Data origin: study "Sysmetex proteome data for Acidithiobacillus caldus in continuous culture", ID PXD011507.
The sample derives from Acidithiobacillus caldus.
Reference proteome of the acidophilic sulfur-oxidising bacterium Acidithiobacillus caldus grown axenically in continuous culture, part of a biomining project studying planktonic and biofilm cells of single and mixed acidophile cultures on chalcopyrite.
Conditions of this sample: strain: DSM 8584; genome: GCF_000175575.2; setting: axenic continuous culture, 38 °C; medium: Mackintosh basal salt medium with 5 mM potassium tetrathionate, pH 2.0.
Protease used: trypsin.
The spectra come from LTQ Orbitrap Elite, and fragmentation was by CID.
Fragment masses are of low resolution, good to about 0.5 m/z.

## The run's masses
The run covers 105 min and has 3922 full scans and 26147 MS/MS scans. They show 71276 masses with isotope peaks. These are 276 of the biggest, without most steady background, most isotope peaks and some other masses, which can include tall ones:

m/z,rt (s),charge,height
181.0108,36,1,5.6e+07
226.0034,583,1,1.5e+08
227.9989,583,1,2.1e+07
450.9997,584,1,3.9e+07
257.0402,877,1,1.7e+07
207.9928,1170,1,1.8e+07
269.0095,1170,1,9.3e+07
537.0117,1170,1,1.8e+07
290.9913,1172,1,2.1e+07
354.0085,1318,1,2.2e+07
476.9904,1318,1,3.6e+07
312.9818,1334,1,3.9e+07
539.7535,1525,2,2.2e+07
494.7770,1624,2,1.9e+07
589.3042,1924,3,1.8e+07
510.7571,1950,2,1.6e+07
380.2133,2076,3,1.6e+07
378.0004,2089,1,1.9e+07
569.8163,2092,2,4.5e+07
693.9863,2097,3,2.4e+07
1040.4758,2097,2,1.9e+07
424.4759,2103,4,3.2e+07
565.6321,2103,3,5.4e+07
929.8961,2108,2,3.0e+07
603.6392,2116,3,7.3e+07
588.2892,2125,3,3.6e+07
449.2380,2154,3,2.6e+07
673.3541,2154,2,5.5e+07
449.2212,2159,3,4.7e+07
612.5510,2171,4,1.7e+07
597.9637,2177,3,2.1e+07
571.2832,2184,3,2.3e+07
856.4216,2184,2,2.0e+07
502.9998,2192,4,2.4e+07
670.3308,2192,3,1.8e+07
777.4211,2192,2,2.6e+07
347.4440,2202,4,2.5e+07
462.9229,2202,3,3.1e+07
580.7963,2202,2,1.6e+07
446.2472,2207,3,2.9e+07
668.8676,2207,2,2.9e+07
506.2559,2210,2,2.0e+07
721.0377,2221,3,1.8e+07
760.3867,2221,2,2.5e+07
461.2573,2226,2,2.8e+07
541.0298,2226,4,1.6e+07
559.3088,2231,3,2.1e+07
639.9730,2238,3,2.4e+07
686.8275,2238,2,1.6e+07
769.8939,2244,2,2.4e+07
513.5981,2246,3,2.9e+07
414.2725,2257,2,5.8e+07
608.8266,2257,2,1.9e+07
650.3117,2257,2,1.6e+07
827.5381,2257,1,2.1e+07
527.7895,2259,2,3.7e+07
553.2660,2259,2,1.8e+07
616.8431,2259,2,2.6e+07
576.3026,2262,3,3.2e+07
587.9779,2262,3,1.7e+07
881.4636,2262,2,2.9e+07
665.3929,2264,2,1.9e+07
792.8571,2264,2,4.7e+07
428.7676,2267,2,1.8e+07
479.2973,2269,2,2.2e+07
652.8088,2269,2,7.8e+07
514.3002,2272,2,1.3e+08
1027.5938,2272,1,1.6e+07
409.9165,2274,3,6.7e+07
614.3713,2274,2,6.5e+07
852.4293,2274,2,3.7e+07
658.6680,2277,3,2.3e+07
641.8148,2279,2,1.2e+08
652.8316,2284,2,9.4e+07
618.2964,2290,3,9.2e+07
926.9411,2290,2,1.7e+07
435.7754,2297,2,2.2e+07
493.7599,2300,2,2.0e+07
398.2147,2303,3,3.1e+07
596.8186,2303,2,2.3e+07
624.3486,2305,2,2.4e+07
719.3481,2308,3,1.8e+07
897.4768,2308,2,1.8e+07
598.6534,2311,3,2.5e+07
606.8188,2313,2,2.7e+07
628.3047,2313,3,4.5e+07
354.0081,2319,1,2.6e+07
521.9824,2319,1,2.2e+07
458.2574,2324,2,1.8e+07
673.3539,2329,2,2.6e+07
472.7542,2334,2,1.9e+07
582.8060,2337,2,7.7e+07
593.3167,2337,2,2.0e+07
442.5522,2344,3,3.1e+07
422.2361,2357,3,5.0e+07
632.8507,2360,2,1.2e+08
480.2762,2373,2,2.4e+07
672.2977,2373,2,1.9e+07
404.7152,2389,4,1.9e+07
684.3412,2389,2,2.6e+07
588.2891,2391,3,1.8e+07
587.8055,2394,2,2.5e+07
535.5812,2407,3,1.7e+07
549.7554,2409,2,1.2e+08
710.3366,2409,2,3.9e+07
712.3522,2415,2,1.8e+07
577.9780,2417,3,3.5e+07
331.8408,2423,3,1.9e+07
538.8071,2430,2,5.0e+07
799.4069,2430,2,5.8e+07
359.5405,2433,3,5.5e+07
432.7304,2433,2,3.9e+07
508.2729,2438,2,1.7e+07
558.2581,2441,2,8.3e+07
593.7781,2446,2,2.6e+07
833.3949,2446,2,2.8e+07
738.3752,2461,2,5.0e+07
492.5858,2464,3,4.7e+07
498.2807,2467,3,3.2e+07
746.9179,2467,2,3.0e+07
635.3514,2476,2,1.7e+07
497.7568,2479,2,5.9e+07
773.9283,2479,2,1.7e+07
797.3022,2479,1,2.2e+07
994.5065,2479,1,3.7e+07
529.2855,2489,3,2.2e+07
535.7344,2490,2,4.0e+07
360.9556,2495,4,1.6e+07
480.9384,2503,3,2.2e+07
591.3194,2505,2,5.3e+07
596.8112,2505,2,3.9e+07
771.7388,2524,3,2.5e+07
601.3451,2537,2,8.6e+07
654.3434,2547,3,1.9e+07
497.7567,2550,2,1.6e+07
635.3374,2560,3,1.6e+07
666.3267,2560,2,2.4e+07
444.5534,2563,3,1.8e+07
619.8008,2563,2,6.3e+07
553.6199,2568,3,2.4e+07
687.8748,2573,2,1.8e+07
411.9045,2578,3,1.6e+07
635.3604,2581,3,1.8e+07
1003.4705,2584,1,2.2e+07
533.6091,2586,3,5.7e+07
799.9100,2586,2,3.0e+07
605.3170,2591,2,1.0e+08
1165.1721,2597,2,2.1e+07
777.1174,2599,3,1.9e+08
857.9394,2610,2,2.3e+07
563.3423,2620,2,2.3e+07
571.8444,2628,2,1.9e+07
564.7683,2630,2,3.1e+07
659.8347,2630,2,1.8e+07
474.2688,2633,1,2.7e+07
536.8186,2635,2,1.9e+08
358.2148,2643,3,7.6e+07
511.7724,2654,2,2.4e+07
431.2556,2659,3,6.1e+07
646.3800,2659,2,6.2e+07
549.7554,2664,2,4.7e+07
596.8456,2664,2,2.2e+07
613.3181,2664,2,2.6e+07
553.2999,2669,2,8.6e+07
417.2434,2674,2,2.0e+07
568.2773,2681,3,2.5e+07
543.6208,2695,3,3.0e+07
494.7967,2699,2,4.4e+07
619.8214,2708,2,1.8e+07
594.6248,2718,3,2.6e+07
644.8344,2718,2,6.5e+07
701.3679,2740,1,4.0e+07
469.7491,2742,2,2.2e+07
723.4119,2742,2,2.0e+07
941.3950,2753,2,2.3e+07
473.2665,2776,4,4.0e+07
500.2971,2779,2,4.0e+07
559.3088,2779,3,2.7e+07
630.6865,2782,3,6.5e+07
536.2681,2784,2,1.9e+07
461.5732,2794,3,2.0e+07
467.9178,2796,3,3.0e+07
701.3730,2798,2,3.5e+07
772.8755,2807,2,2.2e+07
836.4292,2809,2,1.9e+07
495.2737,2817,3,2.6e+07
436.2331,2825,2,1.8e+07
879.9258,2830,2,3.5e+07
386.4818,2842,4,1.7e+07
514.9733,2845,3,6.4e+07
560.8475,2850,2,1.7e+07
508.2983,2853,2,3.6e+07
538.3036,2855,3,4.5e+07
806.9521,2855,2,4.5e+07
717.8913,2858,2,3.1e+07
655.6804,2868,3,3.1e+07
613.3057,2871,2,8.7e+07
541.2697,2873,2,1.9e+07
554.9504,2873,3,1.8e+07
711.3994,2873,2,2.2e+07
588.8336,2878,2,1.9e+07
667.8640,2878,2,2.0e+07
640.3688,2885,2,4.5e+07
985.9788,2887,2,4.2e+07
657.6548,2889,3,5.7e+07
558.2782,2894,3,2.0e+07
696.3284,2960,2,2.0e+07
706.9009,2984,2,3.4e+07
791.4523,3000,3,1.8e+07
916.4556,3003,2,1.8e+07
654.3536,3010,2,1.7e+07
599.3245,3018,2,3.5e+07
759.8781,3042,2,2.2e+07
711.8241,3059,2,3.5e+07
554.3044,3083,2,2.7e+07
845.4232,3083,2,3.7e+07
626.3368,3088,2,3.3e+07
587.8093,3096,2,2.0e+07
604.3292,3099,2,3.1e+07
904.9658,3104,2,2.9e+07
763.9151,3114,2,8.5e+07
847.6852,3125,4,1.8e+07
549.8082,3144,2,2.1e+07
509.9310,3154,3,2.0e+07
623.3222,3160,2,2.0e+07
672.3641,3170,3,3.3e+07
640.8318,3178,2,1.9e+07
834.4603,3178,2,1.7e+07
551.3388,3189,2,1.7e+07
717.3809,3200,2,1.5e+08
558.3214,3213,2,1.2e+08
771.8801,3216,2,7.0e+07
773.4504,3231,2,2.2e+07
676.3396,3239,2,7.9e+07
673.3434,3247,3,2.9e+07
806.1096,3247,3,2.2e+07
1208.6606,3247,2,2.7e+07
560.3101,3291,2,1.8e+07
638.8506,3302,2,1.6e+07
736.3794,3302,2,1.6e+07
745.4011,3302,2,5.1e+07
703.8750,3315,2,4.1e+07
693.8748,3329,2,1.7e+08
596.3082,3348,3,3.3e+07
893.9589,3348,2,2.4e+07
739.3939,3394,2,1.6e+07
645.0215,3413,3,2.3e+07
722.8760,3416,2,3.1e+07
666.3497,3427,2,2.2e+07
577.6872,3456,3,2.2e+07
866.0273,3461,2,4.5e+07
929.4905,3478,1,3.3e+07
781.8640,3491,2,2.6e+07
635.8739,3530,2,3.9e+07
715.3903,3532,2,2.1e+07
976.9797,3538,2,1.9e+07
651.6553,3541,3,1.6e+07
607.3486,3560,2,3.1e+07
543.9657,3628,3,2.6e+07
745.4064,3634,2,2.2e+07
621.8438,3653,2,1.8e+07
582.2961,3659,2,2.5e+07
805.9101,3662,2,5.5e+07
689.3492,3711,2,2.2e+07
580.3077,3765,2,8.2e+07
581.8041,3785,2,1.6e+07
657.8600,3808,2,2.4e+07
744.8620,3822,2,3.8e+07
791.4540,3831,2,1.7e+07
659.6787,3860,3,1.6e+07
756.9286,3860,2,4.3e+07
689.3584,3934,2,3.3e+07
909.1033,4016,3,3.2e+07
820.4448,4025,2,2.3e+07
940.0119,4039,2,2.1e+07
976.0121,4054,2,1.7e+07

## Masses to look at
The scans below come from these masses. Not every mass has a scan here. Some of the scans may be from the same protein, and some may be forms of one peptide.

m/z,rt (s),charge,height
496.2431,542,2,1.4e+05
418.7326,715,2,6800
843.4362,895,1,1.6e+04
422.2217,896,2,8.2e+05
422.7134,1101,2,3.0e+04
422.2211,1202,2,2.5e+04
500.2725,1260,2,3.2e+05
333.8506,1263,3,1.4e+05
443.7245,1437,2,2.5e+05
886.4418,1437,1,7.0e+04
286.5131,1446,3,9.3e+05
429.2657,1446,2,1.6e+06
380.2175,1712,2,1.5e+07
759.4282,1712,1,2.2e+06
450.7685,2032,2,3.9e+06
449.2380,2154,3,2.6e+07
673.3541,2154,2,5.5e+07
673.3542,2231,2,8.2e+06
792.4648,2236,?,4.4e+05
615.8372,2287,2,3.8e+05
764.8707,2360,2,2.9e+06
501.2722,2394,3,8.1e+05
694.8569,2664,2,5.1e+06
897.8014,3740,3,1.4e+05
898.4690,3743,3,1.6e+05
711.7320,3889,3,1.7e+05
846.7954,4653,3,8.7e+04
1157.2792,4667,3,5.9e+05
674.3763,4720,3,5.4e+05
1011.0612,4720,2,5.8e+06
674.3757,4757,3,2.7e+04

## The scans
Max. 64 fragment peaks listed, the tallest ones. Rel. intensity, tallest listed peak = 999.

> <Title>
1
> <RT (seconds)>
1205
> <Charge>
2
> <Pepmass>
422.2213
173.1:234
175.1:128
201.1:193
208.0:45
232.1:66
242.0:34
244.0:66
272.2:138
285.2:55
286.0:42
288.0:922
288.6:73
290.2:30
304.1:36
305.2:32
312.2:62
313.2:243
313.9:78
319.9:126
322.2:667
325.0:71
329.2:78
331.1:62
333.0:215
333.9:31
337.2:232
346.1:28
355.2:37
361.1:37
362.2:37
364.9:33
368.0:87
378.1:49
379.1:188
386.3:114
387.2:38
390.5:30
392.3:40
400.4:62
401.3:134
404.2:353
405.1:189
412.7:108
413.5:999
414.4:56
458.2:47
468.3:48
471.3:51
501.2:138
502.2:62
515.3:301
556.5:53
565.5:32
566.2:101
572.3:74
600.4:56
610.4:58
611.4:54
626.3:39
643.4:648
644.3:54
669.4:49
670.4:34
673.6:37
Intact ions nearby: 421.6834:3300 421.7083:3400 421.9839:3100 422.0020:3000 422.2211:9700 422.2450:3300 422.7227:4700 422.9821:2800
Candidate: SLQENPR (99%)
Protein: Uncharacterized protein (BAE27_15790, A0A1E7YXA0)
Assigned peaks:
* 173.1 = a(2)
* 175.1 = y(1)
* 201.1 = b(2)
* 272.2 = y(2)
* 312.2 = b(3)-17
* 313.2 = y(5)-18^2
* 322.2 = y(5)^2
* 329.2 = b(3)
* 386.3 = y(3)
* 387.2 = y(3) M+1
* 413.5 = p-18^2
* 458.2 = b(4)
* 515.3 = y(4)
* 572.3 = b(5)
* 626.3 = y(5)-17
* 643.4 = y(5)
* 644.3 = y(5) M+1
* 669.4 = b(6)

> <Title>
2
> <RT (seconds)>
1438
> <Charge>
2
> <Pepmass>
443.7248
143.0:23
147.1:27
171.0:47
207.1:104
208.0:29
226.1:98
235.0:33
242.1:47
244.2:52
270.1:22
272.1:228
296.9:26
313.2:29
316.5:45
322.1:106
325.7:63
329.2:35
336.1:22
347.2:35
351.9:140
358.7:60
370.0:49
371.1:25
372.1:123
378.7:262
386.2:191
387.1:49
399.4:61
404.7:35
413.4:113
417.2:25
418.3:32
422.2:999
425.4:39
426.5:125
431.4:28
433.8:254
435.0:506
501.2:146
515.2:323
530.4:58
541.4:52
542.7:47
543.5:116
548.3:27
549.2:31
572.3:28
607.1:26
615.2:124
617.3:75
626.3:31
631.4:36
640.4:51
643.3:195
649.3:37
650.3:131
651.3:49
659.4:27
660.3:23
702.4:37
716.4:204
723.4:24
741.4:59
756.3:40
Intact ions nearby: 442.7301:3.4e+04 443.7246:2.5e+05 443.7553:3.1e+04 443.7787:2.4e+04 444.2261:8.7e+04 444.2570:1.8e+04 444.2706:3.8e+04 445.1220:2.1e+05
Compared with scan 1, the neutral mass is about 43.01 Da heavier. Shared peaks include that scan's y(2), y(3), y(4), y(5) and y(5)^2. Shifted by that mass: scan 1's b(2) to 244.2, b(3) to 372.1, b(4) to 501.2, b(5) to 615.2.
Candidate: [Carbamyl]-SLQENPR (90%)
Protein: Uncharacterized protein (BAE27_15790, A0A1E7YXA0)
Assigned peaks:
* 226.1 = b(2)-18
* 244.2 = b(2)
* 272.1 = y(2)
* 322.1 = y(5)^2
* 372.1 = b(3)
* 378.7 = y(6)^2
* 386.2 = y(3)
* 387.1 = y(3) M+1
* 435.0 = p-18^2
* 501.2 = b(4)
* 515.2 = y(4)
* 615.2 = b(5)
* 626.3 = y(5)-17
* 643.3 = y(5)
* 756.3 = y(6)

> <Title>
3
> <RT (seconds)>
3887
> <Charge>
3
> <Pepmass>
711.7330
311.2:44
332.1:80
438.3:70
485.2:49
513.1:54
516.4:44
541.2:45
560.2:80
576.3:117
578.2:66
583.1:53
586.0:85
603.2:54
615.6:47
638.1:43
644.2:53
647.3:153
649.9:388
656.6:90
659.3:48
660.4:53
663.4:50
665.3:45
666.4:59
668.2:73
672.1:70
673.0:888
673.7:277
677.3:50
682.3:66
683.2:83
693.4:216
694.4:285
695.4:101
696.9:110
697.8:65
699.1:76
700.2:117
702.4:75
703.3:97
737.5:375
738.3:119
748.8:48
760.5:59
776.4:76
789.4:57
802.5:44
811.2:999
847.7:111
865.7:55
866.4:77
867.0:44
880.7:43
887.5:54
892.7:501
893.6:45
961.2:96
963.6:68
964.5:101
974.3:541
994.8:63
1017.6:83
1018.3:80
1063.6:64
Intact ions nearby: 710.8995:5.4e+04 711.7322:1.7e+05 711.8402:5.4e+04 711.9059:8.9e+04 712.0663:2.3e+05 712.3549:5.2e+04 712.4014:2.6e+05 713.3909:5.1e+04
Candidate: VSYYFEPQRPPSLPVLLK (99%)
Protein: sucrose-phosphate synthase (BAE27_14320, A0A1E7YJ82)
Assigned peaks:
* 332.1 = b(3)-18
* 513.1 = b(4)
* 586.0 = b(9)^2
* 649.9 = y(16)^3
* 660.4 = b(5)
* 673.0 = y(12)^2
* 683.2 = b(11)^2
* 737.5 = y(13)^2
* 789.4 = b(6)
* 811.2 = y(14)^2
* 892.7 = y(15)^2
* 963.6 = y(9)
* 974.3 = y(16)^2
* 1017.6 = y(17)^2

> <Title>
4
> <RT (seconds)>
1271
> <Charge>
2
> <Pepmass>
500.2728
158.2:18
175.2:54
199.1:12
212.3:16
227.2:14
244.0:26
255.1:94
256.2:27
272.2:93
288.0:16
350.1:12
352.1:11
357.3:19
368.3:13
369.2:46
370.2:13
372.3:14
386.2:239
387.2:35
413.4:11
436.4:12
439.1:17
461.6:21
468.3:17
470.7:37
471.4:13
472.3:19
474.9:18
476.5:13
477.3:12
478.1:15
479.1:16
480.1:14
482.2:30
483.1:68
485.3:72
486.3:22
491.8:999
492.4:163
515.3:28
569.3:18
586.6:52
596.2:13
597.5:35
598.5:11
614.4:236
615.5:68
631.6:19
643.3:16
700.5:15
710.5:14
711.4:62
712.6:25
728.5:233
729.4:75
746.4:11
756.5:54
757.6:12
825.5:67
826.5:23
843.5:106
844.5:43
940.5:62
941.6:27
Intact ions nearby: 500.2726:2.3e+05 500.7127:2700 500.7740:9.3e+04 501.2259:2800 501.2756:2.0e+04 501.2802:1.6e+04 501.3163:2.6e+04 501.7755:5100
Against scan 1, this peptide measures about 156.10 Da heavier. Recurring here: that scan's y(1), y(2), y(3) and y(4). Shifted by that mass: scan 1's b(3) to 485.3 (b(4) here), b(4) to 614.4 (b(5) here), b(5) to 728.5 (b(6) here).
Candidate: RSLQENPR (99%)
Protein: Uncharacterized protein (BAE27_15790, A0A1E7YXA0)
Assigned peaks:
* 175.2 = y(1)
* 255.1 = y(2)-17
* 272.2 = y(2)
* 369.2 = y(3)-17
* 370.2 = y(3)-17 M+1
* 386.2 = y(3)
* 387.2 = y(3) M+1
* 485.3 = b(4)
* 486.3 = b(4) M+1
* 515.3 = y(4)
* 597.5 = b(5)-17
* 598.5 = b(5)-17 M+1
* 614.4 = b(5)
* 615.5 = b(5) M+1
* 711.4 = b(6)-17
* 712.6 = b(6)-17 M+1
* 728.5 = b(6)
* 729.4 = b(6) M+1
* 756.5 = y(6)
* 757.6 = y(6) M+1
* 843.5 = y(7)
* 844.5 = y(7) M+1

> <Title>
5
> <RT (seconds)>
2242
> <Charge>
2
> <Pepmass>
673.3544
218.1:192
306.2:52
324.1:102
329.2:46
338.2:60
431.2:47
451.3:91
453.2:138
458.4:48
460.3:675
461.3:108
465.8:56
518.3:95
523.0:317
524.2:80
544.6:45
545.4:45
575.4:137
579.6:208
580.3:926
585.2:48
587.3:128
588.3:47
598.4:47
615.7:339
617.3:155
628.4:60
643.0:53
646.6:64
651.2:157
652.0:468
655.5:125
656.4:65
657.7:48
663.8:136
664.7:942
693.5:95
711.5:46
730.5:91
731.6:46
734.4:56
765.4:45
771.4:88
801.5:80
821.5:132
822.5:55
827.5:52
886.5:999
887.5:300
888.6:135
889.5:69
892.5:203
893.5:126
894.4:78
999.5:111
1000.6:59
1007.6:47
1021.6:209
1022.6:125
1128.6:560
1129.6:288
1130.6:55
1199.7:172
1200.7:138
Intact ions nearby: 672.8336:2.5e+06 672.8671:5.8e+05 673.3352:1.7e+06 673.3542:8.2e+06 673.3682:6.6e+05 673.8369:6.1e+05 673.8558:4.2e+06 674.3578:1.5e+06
Candidate: TAEERLADLEAK (99%)
Protein: Uncharacterized protein (BAE27_15790, A0A1E7YXA0)
Assigned peaks:
* 218.1 = y(2)
* 329.2 = y(3)-18
* 431.2 = b(4)
* 458.4 = y(8)^2
* 460.3 = y(4)
* 461.3 = y(4) M+1
* 523.0 = y(9)^2
* 575.4 = y(5)
* 587.3 = b(5)
* 588.3 = b(5) M+1
* 628.4 = y(6)-18
* 664.7 = p-18^2
* 771.4 = b(7)
* 886.5 = b(8)
* 887.5 = b(8) M+1
* 999.5 = b(9)
* 1000.6 = b(9) M+1
* 1128.6 = b(10)
* 1129.6 = b(10) M+1
* 1199.7 = b(11)
* 1200.7 = b(11) M+1

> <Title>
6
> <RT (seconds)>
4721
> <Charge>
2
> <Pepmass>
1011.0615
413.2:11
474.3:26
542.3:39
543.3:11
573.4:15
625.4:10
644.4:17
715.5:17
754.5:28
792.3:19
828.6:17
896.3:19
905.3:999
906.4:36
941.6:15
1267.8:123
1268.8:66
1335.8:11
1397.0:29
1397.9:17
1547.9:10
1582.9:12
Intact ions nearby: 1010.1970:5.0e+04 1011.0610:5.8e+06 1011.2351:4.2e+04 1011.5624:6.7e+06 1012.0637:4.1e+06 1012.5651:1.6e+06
Candidate: LVPEWEPTQILAAVAEVR (99%)
Protein: Uncharacterized protein (BAE27_15790, A0A1E7YXA0)
Assigned peaks:
* 474.3 = y(4)
* 573.4 = y(5)
* 625.4 = b(5)
* 644.4 = y(6)
* 715.5 = y(7)
* 754.5 = b(6)
* 828.6 = y(8)
* 905.3 = y(16)^2
* 1267.8 = y(12)
* 1268.8 = y(12) M+1
* 1397.0 = y(13)
* 1397.9 = y(13) M+1
* 1547.9 = b(14)

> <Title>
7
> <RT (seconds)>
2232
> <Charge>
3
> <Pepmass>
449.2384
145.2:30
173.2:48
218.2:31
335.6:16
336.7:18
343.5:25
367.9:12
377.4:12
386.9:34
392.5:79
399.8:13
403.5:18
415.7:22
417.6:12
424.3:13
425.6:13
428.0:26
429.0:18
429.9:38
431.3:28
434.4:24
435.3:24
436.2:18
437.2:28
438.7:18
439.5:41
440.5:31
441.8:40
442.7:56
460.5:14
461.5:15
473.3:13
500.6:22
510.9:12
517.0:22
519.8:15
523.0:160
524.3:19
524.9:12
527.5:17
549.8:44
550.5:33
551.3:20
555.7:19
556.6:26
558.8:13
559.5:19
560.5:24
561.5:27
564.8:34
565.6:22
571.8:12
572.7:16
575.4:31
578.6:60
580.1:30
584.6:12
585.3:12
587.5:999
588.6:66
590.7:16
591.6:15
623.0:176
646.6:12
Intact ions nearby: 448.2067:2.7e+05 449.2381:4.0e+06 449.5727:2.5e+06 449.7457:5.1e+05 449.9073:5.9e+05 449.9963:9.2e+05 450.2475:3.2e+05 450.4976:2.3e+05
The same neutral mass as scan 5, at another charge and at about the same time. Shared peaks include that scan's b(4), y(2), y(5) and y(9)^2.
Candidate: TAEERLADLEAK (99%)
Protein: Uncharacterized protein (BAE27_15790, A0A1E7YXA0)
Assigned peaks:
* 145.2 = a(2)
* 173.2 = b(2)
* 218.2 = y(2)
* 431.3 = b(4)
* 523.0 = y(9)^2
* 564.8 = b(10)^2
* 575.4 = y(5)
* 587.5 = y(10)^2
* 623.0 = y(11)^2

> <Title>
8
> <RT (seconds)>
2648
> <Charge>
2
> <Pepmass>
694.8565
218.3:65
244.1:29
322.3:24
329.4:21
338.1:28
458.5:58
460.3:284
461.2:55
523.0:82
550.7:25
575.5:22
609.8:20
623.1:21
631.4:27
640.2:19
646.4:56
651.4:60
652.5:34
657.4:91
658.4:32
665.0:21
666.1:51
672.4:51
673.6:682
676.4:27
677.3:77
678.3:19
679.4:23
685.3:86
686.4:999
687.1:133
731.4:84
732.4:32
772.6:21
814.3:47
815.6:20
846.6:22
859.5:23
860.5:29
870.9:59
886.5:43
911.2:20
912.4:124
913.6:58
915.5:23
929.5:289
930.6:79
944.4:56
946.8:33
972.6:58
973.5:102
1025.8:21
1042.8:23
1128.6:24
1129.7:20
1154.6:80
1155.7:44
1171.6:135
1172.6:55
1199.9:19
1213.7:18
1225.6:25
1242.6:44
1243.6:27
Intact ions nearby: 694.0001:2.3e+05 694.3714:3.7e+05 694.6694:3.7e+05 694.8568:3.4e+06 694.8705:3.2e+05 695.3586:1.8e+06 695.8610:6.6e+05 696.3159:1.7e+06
Compared with scan 5, the neutral mass is about 43.00 Da heavier. Recurring here: that scan's y(2), y(4), y(5) and y(9)^2. Moved by the same mass: scan 5's b(8) to 929.5, b(10) to 1171.6, b(11) to 1242.6.
Candidate: [Carbamyl]-TAEERLADLEAK (90%)
Protein: Uncharacterized protein (BAE27_15790, A0A1E7YXA0)
Assigned peaks:
* 218.3 = y(2)
* 460.3 = y(4)
* 461.2 = y(4) M+1
* 523.0 = y(9)^2
* 575.5 = y(5)
* 646.4 = y(6)
* 912.4 = b(8)-17
* 913.6 = b(8)-17 M+1
* 915.5 = y(8)
* 929.5 = b(8)
* 930.6 = b(8) M+1
* 1154.6 = b(10)-17
* 1171.6 = b(10)
* 1172.6 = b(10) M+1
* 1225.6 = b(11)-17
* 1242.6 = b(11)
* 1243.6 = b(11) M+1

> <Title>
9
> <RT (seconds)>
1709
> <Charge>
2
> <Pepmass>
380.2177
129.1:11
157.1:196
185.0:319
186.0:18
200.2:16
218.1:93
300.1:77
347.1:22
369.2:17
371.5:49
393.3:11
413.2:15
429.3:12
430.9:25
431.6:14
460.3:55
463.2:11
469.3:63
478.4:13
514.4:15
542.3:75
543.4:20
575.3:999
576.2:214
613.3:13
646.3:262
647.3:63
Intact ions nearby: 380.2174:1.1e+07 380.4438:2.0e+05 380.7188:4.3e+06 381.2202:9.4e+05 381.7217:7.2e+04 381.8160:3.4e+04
Compared with scan 5, this peptide measures about 586.27 Da lighter. Recurring here: that scan's y(2), y(4) and y(5). Moved by the same mass: scan 5's b(7) to 185.0 (b(2) here), b(8) to 300.1 (b(3) here), b(9) to 413.2 (b(4) here), b(10) to 542.3 (b(5) here), b(11) to 613.3 (b(6) here).
Candidate: LADLEAK (99%)
Protein: Uncharacterized protein (BAE27_15790, A0A1E7YXA0)
Assigned peaks:
* 157.1 = a(2)
* 185.0 = b(2)
* 218.1 = y(2)
* 300.1 = b(3)
* 347.1 = y(3)
* 413.2 = b(4)
* 460.3 = y(4)
* 542.3 = b(5)
* 543.4 = b(5) M+1
* 575.3 = y(5)
* 576.2 = y(5) M+1
* 613.3 = b(6)
* 646.3 = y(6)
* 647.3 = y(6) M+1

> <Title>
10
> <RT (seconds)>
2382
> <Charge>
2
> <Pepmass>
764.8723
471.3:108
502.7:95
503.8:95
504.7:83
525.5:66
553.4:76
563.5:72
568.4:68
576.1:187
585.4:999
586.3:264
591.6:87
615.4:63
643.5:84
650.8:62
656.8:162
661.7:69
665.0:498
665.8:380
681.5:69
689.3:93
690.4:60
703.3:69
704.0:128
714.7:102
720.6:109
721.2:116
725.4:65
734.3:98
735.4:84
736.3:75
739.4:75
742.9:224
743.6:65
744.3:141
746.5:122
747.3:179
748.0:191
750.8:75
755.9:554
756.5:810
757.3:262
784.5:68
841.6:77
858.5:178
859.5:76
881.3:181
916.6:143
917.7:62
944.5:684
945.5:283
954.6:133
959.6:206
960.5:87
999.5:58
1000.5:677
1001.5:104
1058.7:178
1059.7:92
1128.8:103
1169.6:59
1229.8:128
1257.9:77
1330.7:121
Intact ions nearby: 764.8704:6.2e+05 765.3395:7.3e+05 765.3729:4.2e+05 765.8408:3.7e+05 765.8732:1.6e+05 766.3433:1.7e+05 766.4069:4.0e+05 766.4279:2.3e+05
Candidate: no reliable match

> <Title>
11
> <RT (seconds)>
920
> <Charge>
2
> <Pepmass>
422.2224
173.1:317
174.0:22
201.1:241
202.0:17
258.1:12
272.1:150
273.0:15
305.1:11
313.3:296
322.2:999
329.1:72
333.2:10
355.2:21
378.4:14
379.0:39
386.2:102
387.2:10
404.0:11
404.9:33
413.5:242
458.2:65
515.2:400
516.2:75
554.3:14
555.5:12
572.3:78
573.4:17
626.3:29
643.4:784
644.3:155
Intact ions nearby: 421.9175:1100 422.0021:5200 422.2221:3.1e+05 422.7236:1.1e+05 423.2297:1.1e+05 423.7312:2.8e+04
The same precursor as scan 1, but 5 min earlier. The peaks in common include that scan's b(3), b(4), b(5), y(2), y(3), y(4), y(5) and y(5)^2.
Candidate: SLQENPR (99%)
Protein: Uncharacterized protein (BAE27_15790, A0A1E7YXA0)
Assigned peaks:
* 173.1 = a(2)
* 201.1 = b(2)
* 272.1 = y(2)
* 313.3 = y(5)-18^2
* 322.2 = y(5)^2
* 329.1 = b(3)
* 386.2 = y(3)
* 387.2 = y(3) M+1
* 458.2 = b(4)
* 515.2 = y(4)
* 516.2 = y(4) M+1
* 572.3 = b(5)
* 573.4 = b(5) M+1
* 626.3 = y(5)-17
* 643.4 = y(5)
* 644.3 = y(5) M+1

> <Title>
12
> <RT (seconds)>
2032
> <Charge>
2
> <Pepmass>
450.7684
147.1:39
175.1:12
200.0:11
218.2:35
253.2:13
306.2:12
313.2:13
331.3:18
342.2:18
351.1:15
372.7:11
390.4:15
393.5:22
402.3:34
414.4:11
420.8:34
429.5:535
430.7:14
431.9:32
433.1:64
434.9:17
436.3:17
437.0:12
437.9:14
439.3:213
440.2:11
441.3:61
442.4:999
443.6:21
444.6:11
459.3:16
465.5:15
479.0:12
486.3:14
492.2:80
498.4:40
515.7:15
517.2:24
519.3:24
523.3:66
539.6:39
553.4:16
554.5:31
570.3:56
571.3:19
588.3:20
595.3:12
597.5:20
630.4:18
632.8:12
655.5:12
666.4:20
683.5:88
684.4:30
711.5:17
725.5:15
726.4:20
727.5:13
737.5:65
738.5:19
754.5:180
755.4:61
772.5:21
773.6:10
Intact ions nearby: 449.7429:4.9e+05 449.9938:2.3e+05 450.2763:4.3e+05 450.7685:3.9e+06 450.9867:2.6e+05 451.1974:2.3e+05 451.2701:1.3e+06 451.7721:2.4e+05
Candidate: [Carbamyl]-LREQLAK (90%)
Protein: Uncharacterized protein (BAE27_15790, A0A1E7YXA0)
Assigned peaks:
* 147.1 = y(1)
* 218.2 = y(2)
* 441.3 = y(4)-18
* 588.3 = y(5)
* 666.4 = b(5)-17
* 683.5 = b(5)
* 684.4 = b(5) M+1
* 737.5 = b(6)-17
* 738.5 = b(6)-17 M+1
* 754.5 = b(6)
* 755.4 = b(6) M+1

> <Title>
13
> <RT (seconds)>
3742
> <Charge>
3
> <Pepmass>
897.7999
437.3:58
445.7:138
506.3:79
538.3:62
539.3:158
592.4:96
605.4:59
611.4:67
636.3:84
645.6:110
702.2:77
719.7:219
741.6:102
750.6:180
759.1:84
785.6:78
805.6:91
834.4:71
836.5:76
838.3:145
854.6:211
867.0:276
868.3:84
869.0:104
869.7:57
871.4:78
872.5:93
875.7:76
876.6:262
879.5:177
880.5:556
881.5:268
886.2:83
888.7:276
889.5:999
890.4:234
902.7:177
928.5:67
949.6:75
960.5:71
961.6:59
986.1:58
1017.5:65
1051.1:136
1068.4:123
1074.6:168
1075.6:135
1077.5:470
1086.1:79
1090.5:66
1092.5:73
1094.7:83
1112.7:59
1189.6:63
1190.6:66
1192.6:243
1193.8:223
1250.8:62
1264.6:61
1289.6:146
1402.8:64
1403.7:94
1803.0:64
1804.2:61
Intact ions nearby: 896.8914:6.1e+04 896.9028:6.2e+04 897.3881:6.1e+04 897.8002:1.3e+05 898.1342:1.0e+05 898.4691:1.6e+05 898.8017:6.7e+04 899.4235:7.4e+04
Candidate: LLGLAAPAELDQPISQGGAPAEAGGTMR (90%)
Protein: Glycoside hydrolase (BAE27_08795, A0A1E7YM71)
Assigned peaks:
* 539.3 = b(6)
* 592.4 = y(6)
* 636.3 = b(7) or y(14)-18^2
* 645.6 = y(14)^2 or b(13)^2
* 741.6 = y(16)-18^2
* 750.6 = y(16)^2
* 805.6 = y(17)-18^2
* 836.5 = b(9)
* 838.3 = b(17)^2
* 871.4 = y(9)-18
* 889.5 = y(9)
* 890.4 = y(9) M+1
* 928.5 = y(19)^2
* 949.6 = b(10)
* 960.5 = y(10)
* 986.1 = b(21)^2
* 1017.5 = y(11)
* 1074.6 = y(12)
* 1075.6 = y(12) M+1
* 1077.5 = y(22)^2
* 1086.1 = b(23)^2
* 1112.7 = y(23)^2
* 1192.6 = b(12)
* 1803.0 = b(19)

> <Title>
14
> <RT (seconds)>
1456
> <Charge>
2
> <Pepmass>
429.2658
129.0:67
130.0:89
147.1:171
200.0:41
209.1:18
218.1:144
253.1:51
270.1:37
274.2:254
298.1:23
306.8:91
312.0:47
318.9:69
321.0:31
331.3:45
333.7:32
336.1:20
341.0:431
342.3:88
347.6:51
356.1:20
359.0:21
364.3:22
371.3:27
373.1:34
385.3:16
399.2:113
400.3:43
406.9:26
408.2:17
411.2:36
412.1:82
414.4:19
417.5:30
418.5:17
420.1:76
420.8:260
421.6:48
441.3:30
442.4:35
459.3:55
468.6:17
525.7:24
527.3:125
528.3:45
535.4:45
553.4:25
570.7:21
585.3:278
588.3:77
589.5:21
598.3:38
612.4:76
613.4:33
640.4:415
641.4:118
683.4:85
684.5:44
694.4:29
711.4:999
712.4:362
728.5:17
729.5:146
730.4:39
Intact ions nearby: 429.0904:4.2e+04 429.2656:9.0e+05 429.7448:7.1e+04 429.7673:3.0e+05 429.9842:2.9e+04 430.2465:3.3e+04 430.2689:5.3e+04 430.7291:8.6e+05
Relative to scan 12, this peptide measures about 43.01 Da lighter. The peaks in common include scan 12's y(1), y(2) and y(5). Moved by the same mass: scan 12's b(5) to 640.4, b(6) to 711.4.
Candidate: LREQLAK (99%)
Protein: Uncharacterized protein (BAE27_15790, A0A1E7YXA0)
Assigned peaks:
* 147.1 = y(1)
* 218.1 = y(2)
* 253.1 = b(2)-17
* 270.1 = b(2)
* 331.3 = y(3)
* 399.2 = b(3)
* 400.3 = b(3) M+1
* 441.3 = y(4)-18
* 459.3 = y(4)
* 527.3 = b(4)
* 528.3 = b(4) M+1
* 588.3 = y(5)
* 589.5 = y(5) M+1
* 612.4 = a(5)
* 640.4 = b(5)
* 641.4 = b(5) M+1
* 683.4 = a(6)
* 694.4 = b(6)-17
* 711.4 = b(6)
* 712.4 = b(6) M+1

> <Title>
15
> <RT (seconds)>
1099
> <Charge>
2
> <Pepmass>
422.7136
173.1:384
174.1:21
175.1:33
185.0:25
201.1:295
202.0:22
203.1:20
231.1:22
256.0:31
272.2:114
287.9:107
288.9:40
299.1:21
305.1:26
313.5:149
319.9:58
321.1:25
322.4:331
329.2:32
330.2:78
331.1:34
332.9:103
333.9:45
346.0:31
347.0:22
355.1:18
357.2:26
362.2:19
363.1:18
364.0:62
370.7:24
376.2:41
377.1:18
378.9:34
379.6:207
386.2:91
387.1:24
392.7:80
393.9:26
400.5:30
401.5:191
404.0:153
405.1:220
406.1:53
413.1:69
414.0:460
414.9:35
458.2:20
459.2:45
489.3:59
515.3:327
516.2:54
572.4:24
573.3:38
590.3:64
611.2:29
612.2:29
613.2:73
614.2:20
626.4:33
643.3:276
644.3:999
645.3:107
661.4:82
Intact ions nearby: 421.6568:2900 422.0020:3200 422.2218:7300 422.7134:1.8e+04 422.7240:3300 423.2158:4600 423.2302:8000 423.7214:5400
Compared with scan 11, this peptide measures about 0.98 Da heavier. The peaks in common include that scan's b(2), y(2), y(3) and y(4).
Candidate: SLQ[Deamidated]ENPR (95%)
Protein: Uncharacterized protein (BAE27_15790, A0A1E7YXA0)
Assigned peaks:
* 173.1 = a(2)
* 175.1 = y(1)
* 201.1 = b(2)
* 272.2 = y(2)
* 330.2 = b(3)
* 386.2 = y(3)
* 387.1 = y(3) M+1
* 414.0 = p-18^2
* 459.2 = b(4)
* 515.3 = y(4)
* 516.2 = y(4) M+1
* 573.3 = b(5)
* 626.4 = y(5)-18
* 644.3 = y(5)
* 645.3 = y(5) M+1

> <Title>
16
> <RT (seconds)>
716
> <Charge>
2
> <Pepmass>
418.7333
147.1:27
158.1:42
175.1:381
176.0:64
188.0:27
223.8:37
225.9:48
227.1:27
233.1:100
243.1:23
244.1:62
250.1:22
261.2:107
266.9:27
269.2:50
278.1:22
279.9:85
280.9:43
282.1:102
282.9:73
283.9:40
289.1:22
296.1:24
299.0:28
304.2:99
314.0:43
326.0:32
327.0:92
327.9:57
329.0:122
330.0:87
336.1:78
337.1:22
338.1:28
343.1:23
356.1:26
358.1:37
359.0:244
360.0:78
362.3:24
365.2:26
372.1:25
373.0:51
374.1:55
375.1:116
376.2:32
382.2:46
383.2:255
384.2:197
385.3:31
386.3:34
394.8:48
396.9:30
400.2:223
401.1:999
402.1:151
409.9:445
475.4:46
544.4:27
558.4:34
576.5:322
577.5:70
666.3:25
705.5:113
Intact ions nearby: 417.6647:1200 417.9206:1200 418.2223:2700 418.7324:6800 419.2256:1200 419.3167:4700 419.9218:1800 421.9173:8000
Candidate: METTVKK (70%)
Protein: Uncharacterized protein (BAE27_15790, A0A1E7YXA0), if the peptide is right
Assigned peaks:
* 147.1 = y(1)
* 233.1 = a(2)
* 243.1 = b(2)-18
* 261.2 = b(2)
* 279.9 = y(5)-18^2
* 362.3 = b(3)
* 409.9 = p-18^2
* 475.4 = y(4)
* 558.4 = y(5)-18
* 576.5 = y(5)
* 577.5 = y(5) M+1
* 705.5 = y(6)

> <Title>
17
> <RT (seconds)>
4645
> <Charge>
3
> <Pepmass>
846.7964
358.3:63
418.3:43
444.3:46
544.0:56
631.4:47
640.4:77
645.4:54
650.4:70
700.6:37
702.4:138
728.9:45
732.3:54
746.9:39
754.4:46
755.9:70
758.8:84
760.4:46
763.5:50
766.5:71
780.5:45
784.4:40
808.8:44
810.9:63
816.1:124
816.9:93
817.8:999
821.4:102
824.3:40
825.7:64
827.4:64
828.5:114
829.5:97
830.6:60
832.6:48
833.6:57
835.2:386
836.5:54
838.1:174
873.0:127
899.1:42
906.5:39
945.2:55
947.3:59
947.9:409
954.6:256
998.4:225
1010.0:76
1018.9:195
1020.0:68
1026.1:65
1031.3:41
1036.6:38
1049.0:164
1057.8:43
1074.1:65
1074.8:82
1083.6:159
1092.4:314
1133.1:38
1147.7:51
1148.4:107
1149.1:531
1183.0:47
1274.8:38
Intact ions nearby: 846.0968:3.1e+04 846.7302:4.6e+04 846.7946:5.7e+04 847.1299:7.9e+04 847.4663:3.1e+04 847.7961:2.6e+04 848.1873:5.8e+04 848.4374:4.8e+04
Candidate: IEISTTPYEHPIAPLLLDFAAAR (90%)
Protein: Glycoside hydrolase (BAE27_08795, A0A1E7YM71)
Assigned peaks:
* 645.4 = b(6)
* 650.4 = y(6)
* 763.5 = y(7)
* 817.8 = y(15)^2
* 899.1 = y(16)^2
* 945.2 = b(17)^2
* 947.9 = y(17)^2
* 998.4 = y(18)^2
* 1049.0 = y(19)^2
* 1092.4 = y(20)^2
* 1149.1 = y(21)^2

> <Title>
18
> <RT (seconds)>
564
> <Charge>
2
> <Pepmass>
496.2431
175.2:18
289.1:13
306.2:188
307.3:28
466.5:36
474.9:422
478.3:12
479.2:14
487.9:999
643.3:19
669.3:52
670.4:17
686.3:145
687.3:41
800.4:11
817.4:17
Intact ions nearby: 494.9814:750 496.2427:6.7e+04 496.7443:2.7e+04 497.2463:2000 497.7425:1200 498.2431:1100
Candidate: [Carbamyl]-RQQTEMR (30%)
Protein: Uncharacterized protein (BAE27_15790, A0A1E7YXA0), if the peptide is right
Assigned peaks:
* 175.2 = y(1)
* 306.2 = y(2)
* 669.3 = b(5)-17
* 670.4 = b(5)-17 M+1
* 686.3 = b(5)
* 687.3 = b(5) M+1
* 817.4 = b(6)

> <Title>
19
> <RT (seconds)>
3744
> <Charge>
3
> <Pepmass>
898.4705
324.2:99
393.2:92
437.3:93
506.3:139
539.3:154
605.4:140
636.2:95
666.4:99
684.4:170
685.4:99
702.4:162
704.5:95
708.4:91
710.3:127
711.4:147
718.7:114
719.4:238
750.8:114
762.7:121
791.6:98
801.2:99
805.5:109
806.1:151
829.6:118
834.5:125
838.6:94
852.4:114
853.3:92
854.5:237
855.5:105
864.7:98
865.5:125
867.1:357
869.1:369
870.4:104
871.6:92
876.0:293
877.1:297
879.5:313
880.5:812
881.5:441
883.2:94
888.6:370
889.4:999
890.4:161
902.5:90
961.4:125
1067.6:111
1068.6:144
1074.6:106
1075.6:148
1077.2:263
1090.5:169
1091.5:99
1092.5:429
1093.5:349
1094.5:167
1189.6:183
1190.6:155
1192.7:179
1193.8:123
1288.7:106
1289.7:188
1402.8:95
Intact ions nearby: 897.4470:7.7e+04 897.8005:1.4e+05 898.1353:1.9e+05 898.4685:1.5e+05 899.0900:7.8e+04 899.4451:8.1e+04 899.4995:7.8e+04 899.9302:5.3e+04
Candidate: LLGLAAPAELDQPISQGGAPAEAGGTMR via the M+2 peak (30%) / LLGLAAPAELDQPISQ[Deamidated]GGAPAEAGGTMR via the M+1 peak (10%)
A deamidated peptide is hard to tell from a heavier isotope of the unmodified one.
Protein: Glycoside hydrolase (BAE27_08795, A0A1E7YM71), if the peptide is right
Assigned peaks (first sequence):
* 539.3 = b(6)
* 889.4 = y(9)
* 890.4 = y(9) M+1
* 902.5 = b(19)^2
* 1074.6 = y(12)
* 1077.2 = y(22)^2 or b(23)-18^2
* 1192.7 = b(12)
* 1402.8 = b(14)

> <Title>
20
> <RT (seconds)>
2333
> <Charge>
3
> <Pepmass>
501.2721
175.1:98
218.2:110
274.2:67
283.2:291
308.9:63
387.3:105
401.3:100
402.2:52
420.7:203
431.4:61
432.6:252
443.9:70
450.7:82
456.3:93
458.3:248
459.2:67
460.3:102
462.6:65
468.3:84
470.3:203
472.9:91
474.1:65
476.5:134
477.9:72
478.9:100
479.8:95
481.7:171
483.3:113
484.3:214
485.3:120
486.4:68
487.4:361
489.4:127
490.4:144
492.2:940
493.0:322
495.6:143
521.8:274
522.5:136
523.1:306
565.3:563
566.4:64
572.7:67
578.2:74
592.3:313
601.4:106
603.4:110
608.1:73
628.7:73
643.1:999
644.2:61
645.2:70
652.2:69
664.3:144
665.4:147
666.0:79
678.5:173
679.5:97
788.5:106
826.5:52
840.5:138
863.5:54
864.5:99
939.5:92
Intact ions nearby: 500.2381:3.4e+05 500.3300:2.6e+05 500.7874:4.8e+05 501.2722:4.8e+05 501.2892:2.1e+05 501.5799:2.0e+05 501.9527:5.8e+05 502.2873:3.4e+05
Compared with scan 5, the neutral mass is about 156.10 Da heavier. Shared peaks include scan 5's y(2), y(4) and y(9)^2.
Candidate: RTAEERLADLEAK (90%)
Protein: Uncharacterized protein (BAE27_15790, A0A1E7YXA0)
Assigned peaks:
* 218.2 = y(2)
* 458.3 = b(4) or y(8)^2
* 460.3 = y(4)
* 495.6 = p-18^3
* 521.8 = b(9)^2
* 523.1 = y(9)^2
* 643.1 = b(11)^2
* 678.5 = b(12)^2

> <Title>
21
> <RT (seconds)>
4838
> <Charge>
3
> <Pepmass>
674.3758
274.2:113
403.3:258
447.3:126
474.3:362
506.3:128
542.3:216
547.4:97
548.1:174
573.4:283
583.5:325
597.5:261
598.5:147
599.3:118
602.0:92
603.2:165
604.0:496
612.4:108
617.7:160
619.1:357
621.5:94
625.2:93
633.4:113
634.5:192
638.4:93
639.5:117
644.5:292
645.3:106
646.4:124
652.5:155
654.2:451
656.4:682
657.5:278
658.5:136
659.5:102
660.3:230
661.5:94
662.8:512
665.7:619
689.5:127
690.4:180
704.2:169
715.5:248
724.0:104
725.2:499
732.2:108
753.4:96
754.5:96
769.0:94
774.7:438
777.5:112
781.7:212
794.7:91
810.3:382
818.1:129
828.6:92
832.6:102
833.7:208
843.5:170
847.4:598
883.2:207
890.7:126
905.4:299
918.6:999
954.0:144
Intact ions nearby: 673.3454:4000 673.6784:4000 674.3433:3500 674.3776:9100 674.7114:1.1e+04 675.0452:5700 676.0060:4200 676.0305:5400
The same neutral mass as scan 6, in a different charge state, but 2 min later. Recurring here: scan 6's y(4), y(5), y(6), y(7) and y(8).
Candidate: LVPEWEPTQILAAVAEVR (99%)
Protein: Uncharacterized protein (BAE27_15790, A0A1E7YXA0)
Assigned peaks:
* 274.2 = y(2)
* 403.3 = y(3)
* 474.3 = y(4)
* 573.4 = y(5)
* 597.5 = b(10)^2
* 634.5 = y(12)^2
* 644.5 = y(6)
* 645.3 = y(6) M+1
* 654.2 = b(11)^2
* 689.5 = b(12)^2
* 715.5 = y(7)
* 725.2 = b(13)^2
* 774.7 = b(14)^2
* 810.3 = b(15)^2
* 828.6 = y(8)

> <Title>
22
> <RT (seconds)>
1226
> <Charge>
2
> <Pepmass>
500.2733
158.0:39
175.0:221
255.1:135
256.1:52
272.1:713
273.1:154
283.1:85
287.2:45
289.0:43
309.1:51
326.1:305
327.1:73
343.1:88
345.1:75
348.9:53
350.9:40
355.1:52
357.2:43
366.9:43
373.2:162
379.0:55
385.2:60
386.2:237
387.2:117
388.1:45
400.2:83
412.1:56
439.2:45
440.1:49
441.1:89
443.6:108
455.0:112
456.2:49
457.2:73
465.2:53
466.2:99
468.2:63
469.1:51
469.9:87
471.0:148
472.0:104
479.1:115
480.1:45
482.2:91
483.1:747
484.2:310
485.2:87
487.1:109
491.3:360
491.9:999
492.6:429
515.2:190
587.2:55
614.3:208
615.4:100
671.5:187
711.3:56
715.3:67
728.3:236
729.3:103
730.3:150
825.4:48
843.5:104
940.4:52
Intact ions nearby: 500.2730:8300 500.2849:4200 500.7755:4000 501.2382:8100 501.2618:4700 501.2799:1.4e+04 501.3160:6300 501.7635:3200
Same precursor as scan 4. The peaks in common include that scan's b(5), b(6), y(1), y(2), y(3), y(4) and y(7).
Candidate: RSLQENPR (99%)
Protein: Uncharacterized protein (BAE27_15790, A0A1E7YXA0)
Assigned peaks:
* 158.0 = y(1)-17
* 175.0 = y(1)
* 255.1 = y(2)-17
* 272.1 = y(2)
* 357.2 = b(3)
* 386.2 = y(3)
* 468.2 = b(4)-17
* 491.3 = p-18^2
* 515.2 = y(4)
* 614.3 = b(5)
* 615.4 = b(5) M+1
* 711.3 = b(6)-17
* 728.3 = b(6)
* 729.3 = b(6) M+1
* 843.5 = y(7)

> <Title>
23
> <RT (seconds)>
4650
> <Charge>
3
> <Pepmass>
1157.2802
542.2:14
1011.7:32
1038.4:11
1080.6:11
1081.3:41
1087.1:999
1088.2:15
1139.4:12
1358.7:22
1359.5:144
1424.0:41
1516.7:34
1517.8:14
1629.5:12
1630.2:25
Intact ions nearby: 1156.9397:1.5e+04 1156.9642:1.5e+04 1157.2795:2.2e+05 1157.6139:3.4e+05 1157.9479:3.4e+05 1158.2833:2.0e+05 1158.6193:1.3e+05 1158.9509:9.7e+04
Candidate: LVPEWEPTQILAAVAEVRDHSGGNEAQLQALK (60%)
Protein: Uncharacterized protein (BAE27_15790, A0A1E7YXA0), if the peptide is right
Assigned peaks:
* 1011.7 = y(19)^2
* 1080.6 = b(9)
* 1358.7 = y(26)^2
* 1516.7 = y(28)^2

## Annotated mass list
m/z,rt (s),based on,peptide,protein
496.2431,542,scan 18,[Carbamyl]-RQQTEMR (only a guess),"Uncharacterized protein (A0A1E7YXA0), if the peptide is right"
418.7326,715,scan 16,METTVKK (uncertain),"Uncharacterized protein (A0A1E7YXA0), if the peptide is right"
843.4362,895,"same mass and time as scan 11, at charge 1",SLQENPR,Uncharacterized protein (A0A1E7YXA0)
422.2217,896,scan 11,SLQENPR,Uncharacterized protein (A0A1E7YXA0)
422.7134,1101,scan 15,SLQ[Deamidated]ENPR,Uncharacterized protein (A0A1E7YXA0)
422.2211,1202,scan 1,SLQENPR,Uncharacterized protein (A0A1E7YXA0)
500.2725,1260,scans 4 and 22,RSLQENPR,Uncharacterized protein (A0A1E7YXA0)
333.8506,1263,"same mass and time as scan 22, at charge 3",RSLQENPR,Uncharacterized protein (A0A1E7YXA0)
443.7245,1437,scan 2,[Carbamyl]-SLQENPR,Uncharacterized protein (A0A1E7YXA0)
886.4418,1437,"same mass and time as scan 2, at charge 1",[Carbamyl]-SLQENPR,Uncharacterized protein (A0A1E7YXA0)
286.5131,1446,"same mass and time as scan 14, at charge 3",LREQLAK,Uncharacterized protein (A0A1E7YXA0)
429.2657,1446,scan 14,LREQLAK,Uncharacterized protein (A0A1E7YXA0)
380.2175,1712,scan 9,LADLEAK,Uncharacterized protein (A0A1E7YXA0)
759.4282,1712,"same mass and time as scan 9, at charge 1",LADLEAK,Uncharacterized protein (A0A1E7YXA0)
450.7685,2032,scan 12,[Carbamyl]-LREQLAK,Uncharacterized protein (A0A1E7YXA0)
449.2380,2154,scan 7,TAEERLADLEAK,Uncharacterized protein (A0A1E7YXA0)
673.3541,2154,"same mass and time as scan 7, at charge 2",TAEERLADLEAK,Uncharacterized protein (A0A1E7YXA0)
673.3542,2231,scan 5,TAEERLADLEAK,Uncharacterized protein (A0A1E7YXA0)
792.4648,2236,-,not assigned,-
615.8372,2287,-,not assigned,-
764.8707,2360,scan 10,not assigned,-
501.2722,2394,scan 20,RTAEERLADLEAK,Uncharacterized protein (A0A1E7YXA0)
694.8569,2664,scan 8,[Carbamyl]-TAEERLADLEAK,Uncharacterized protein (A0A1E7YXA0)
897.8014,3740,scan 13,LLGLAAPAELDQPISQGGAPAEAGGTMR,Glycoside hydrolase (A0A1E7YM71)
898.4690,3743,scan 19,LLGLAAPAELDQPISQGGAPAEAGGTMR via the M+2 peak (only a guess),"Glycoside hydrolase (A0A1E7YM71), if the peptide is right"
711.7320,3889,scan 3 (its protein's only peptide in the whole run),VSYYFEPQRPPSLPVLLK,sucrose-phosphate synthase (A0A1E7YJ82) (rests on one peptide)
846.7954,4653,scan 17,IEISTTPYEHPIAPLLLDFAAAR,Glycoside hydrolase (A0A1E7YM71)
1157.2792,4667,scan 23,LVPEWEPTQILAAVAEVRDHSGGNEAQLQALK (uncertain),"Uncharacterized protein (A0A1E7YXA0), if the peptide is right"
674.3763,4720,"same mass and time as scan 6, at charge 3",LVPEWEPTQILAAVAEVR,Uncharacterized protein (A0A1E7YXA0)
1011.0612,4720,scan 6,LVPEWEPTQILAAVAEVR,Uncharacterized protein (A0A1E7YXA0)
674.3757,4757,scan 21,LVPEWEPTQILAAVAEVR,Uncharacterized protein (A0A1E7YXA0)

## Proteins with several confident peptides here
- Scans 1, 2, 4, 5, 6, 7, 8, 9, 11, 12, 14, 15, 20, 21 and 22: 7 peptides of Uncharacterized protein (BAE27_15790, A0A1E7YXA0). These scans cover residues 11-23, 31-37, 43-50 and 69-86 of its 122 residues. Scans 16, 18 and 23 may belong here too.
- Scans 13 and 17: 2 peptides of Glycoside hydrolase (BAE27_08795, A0A1E7YM71). These scans cover residues 213-235 and 534-561 of its 568 residues. Scan 19 may belong here too.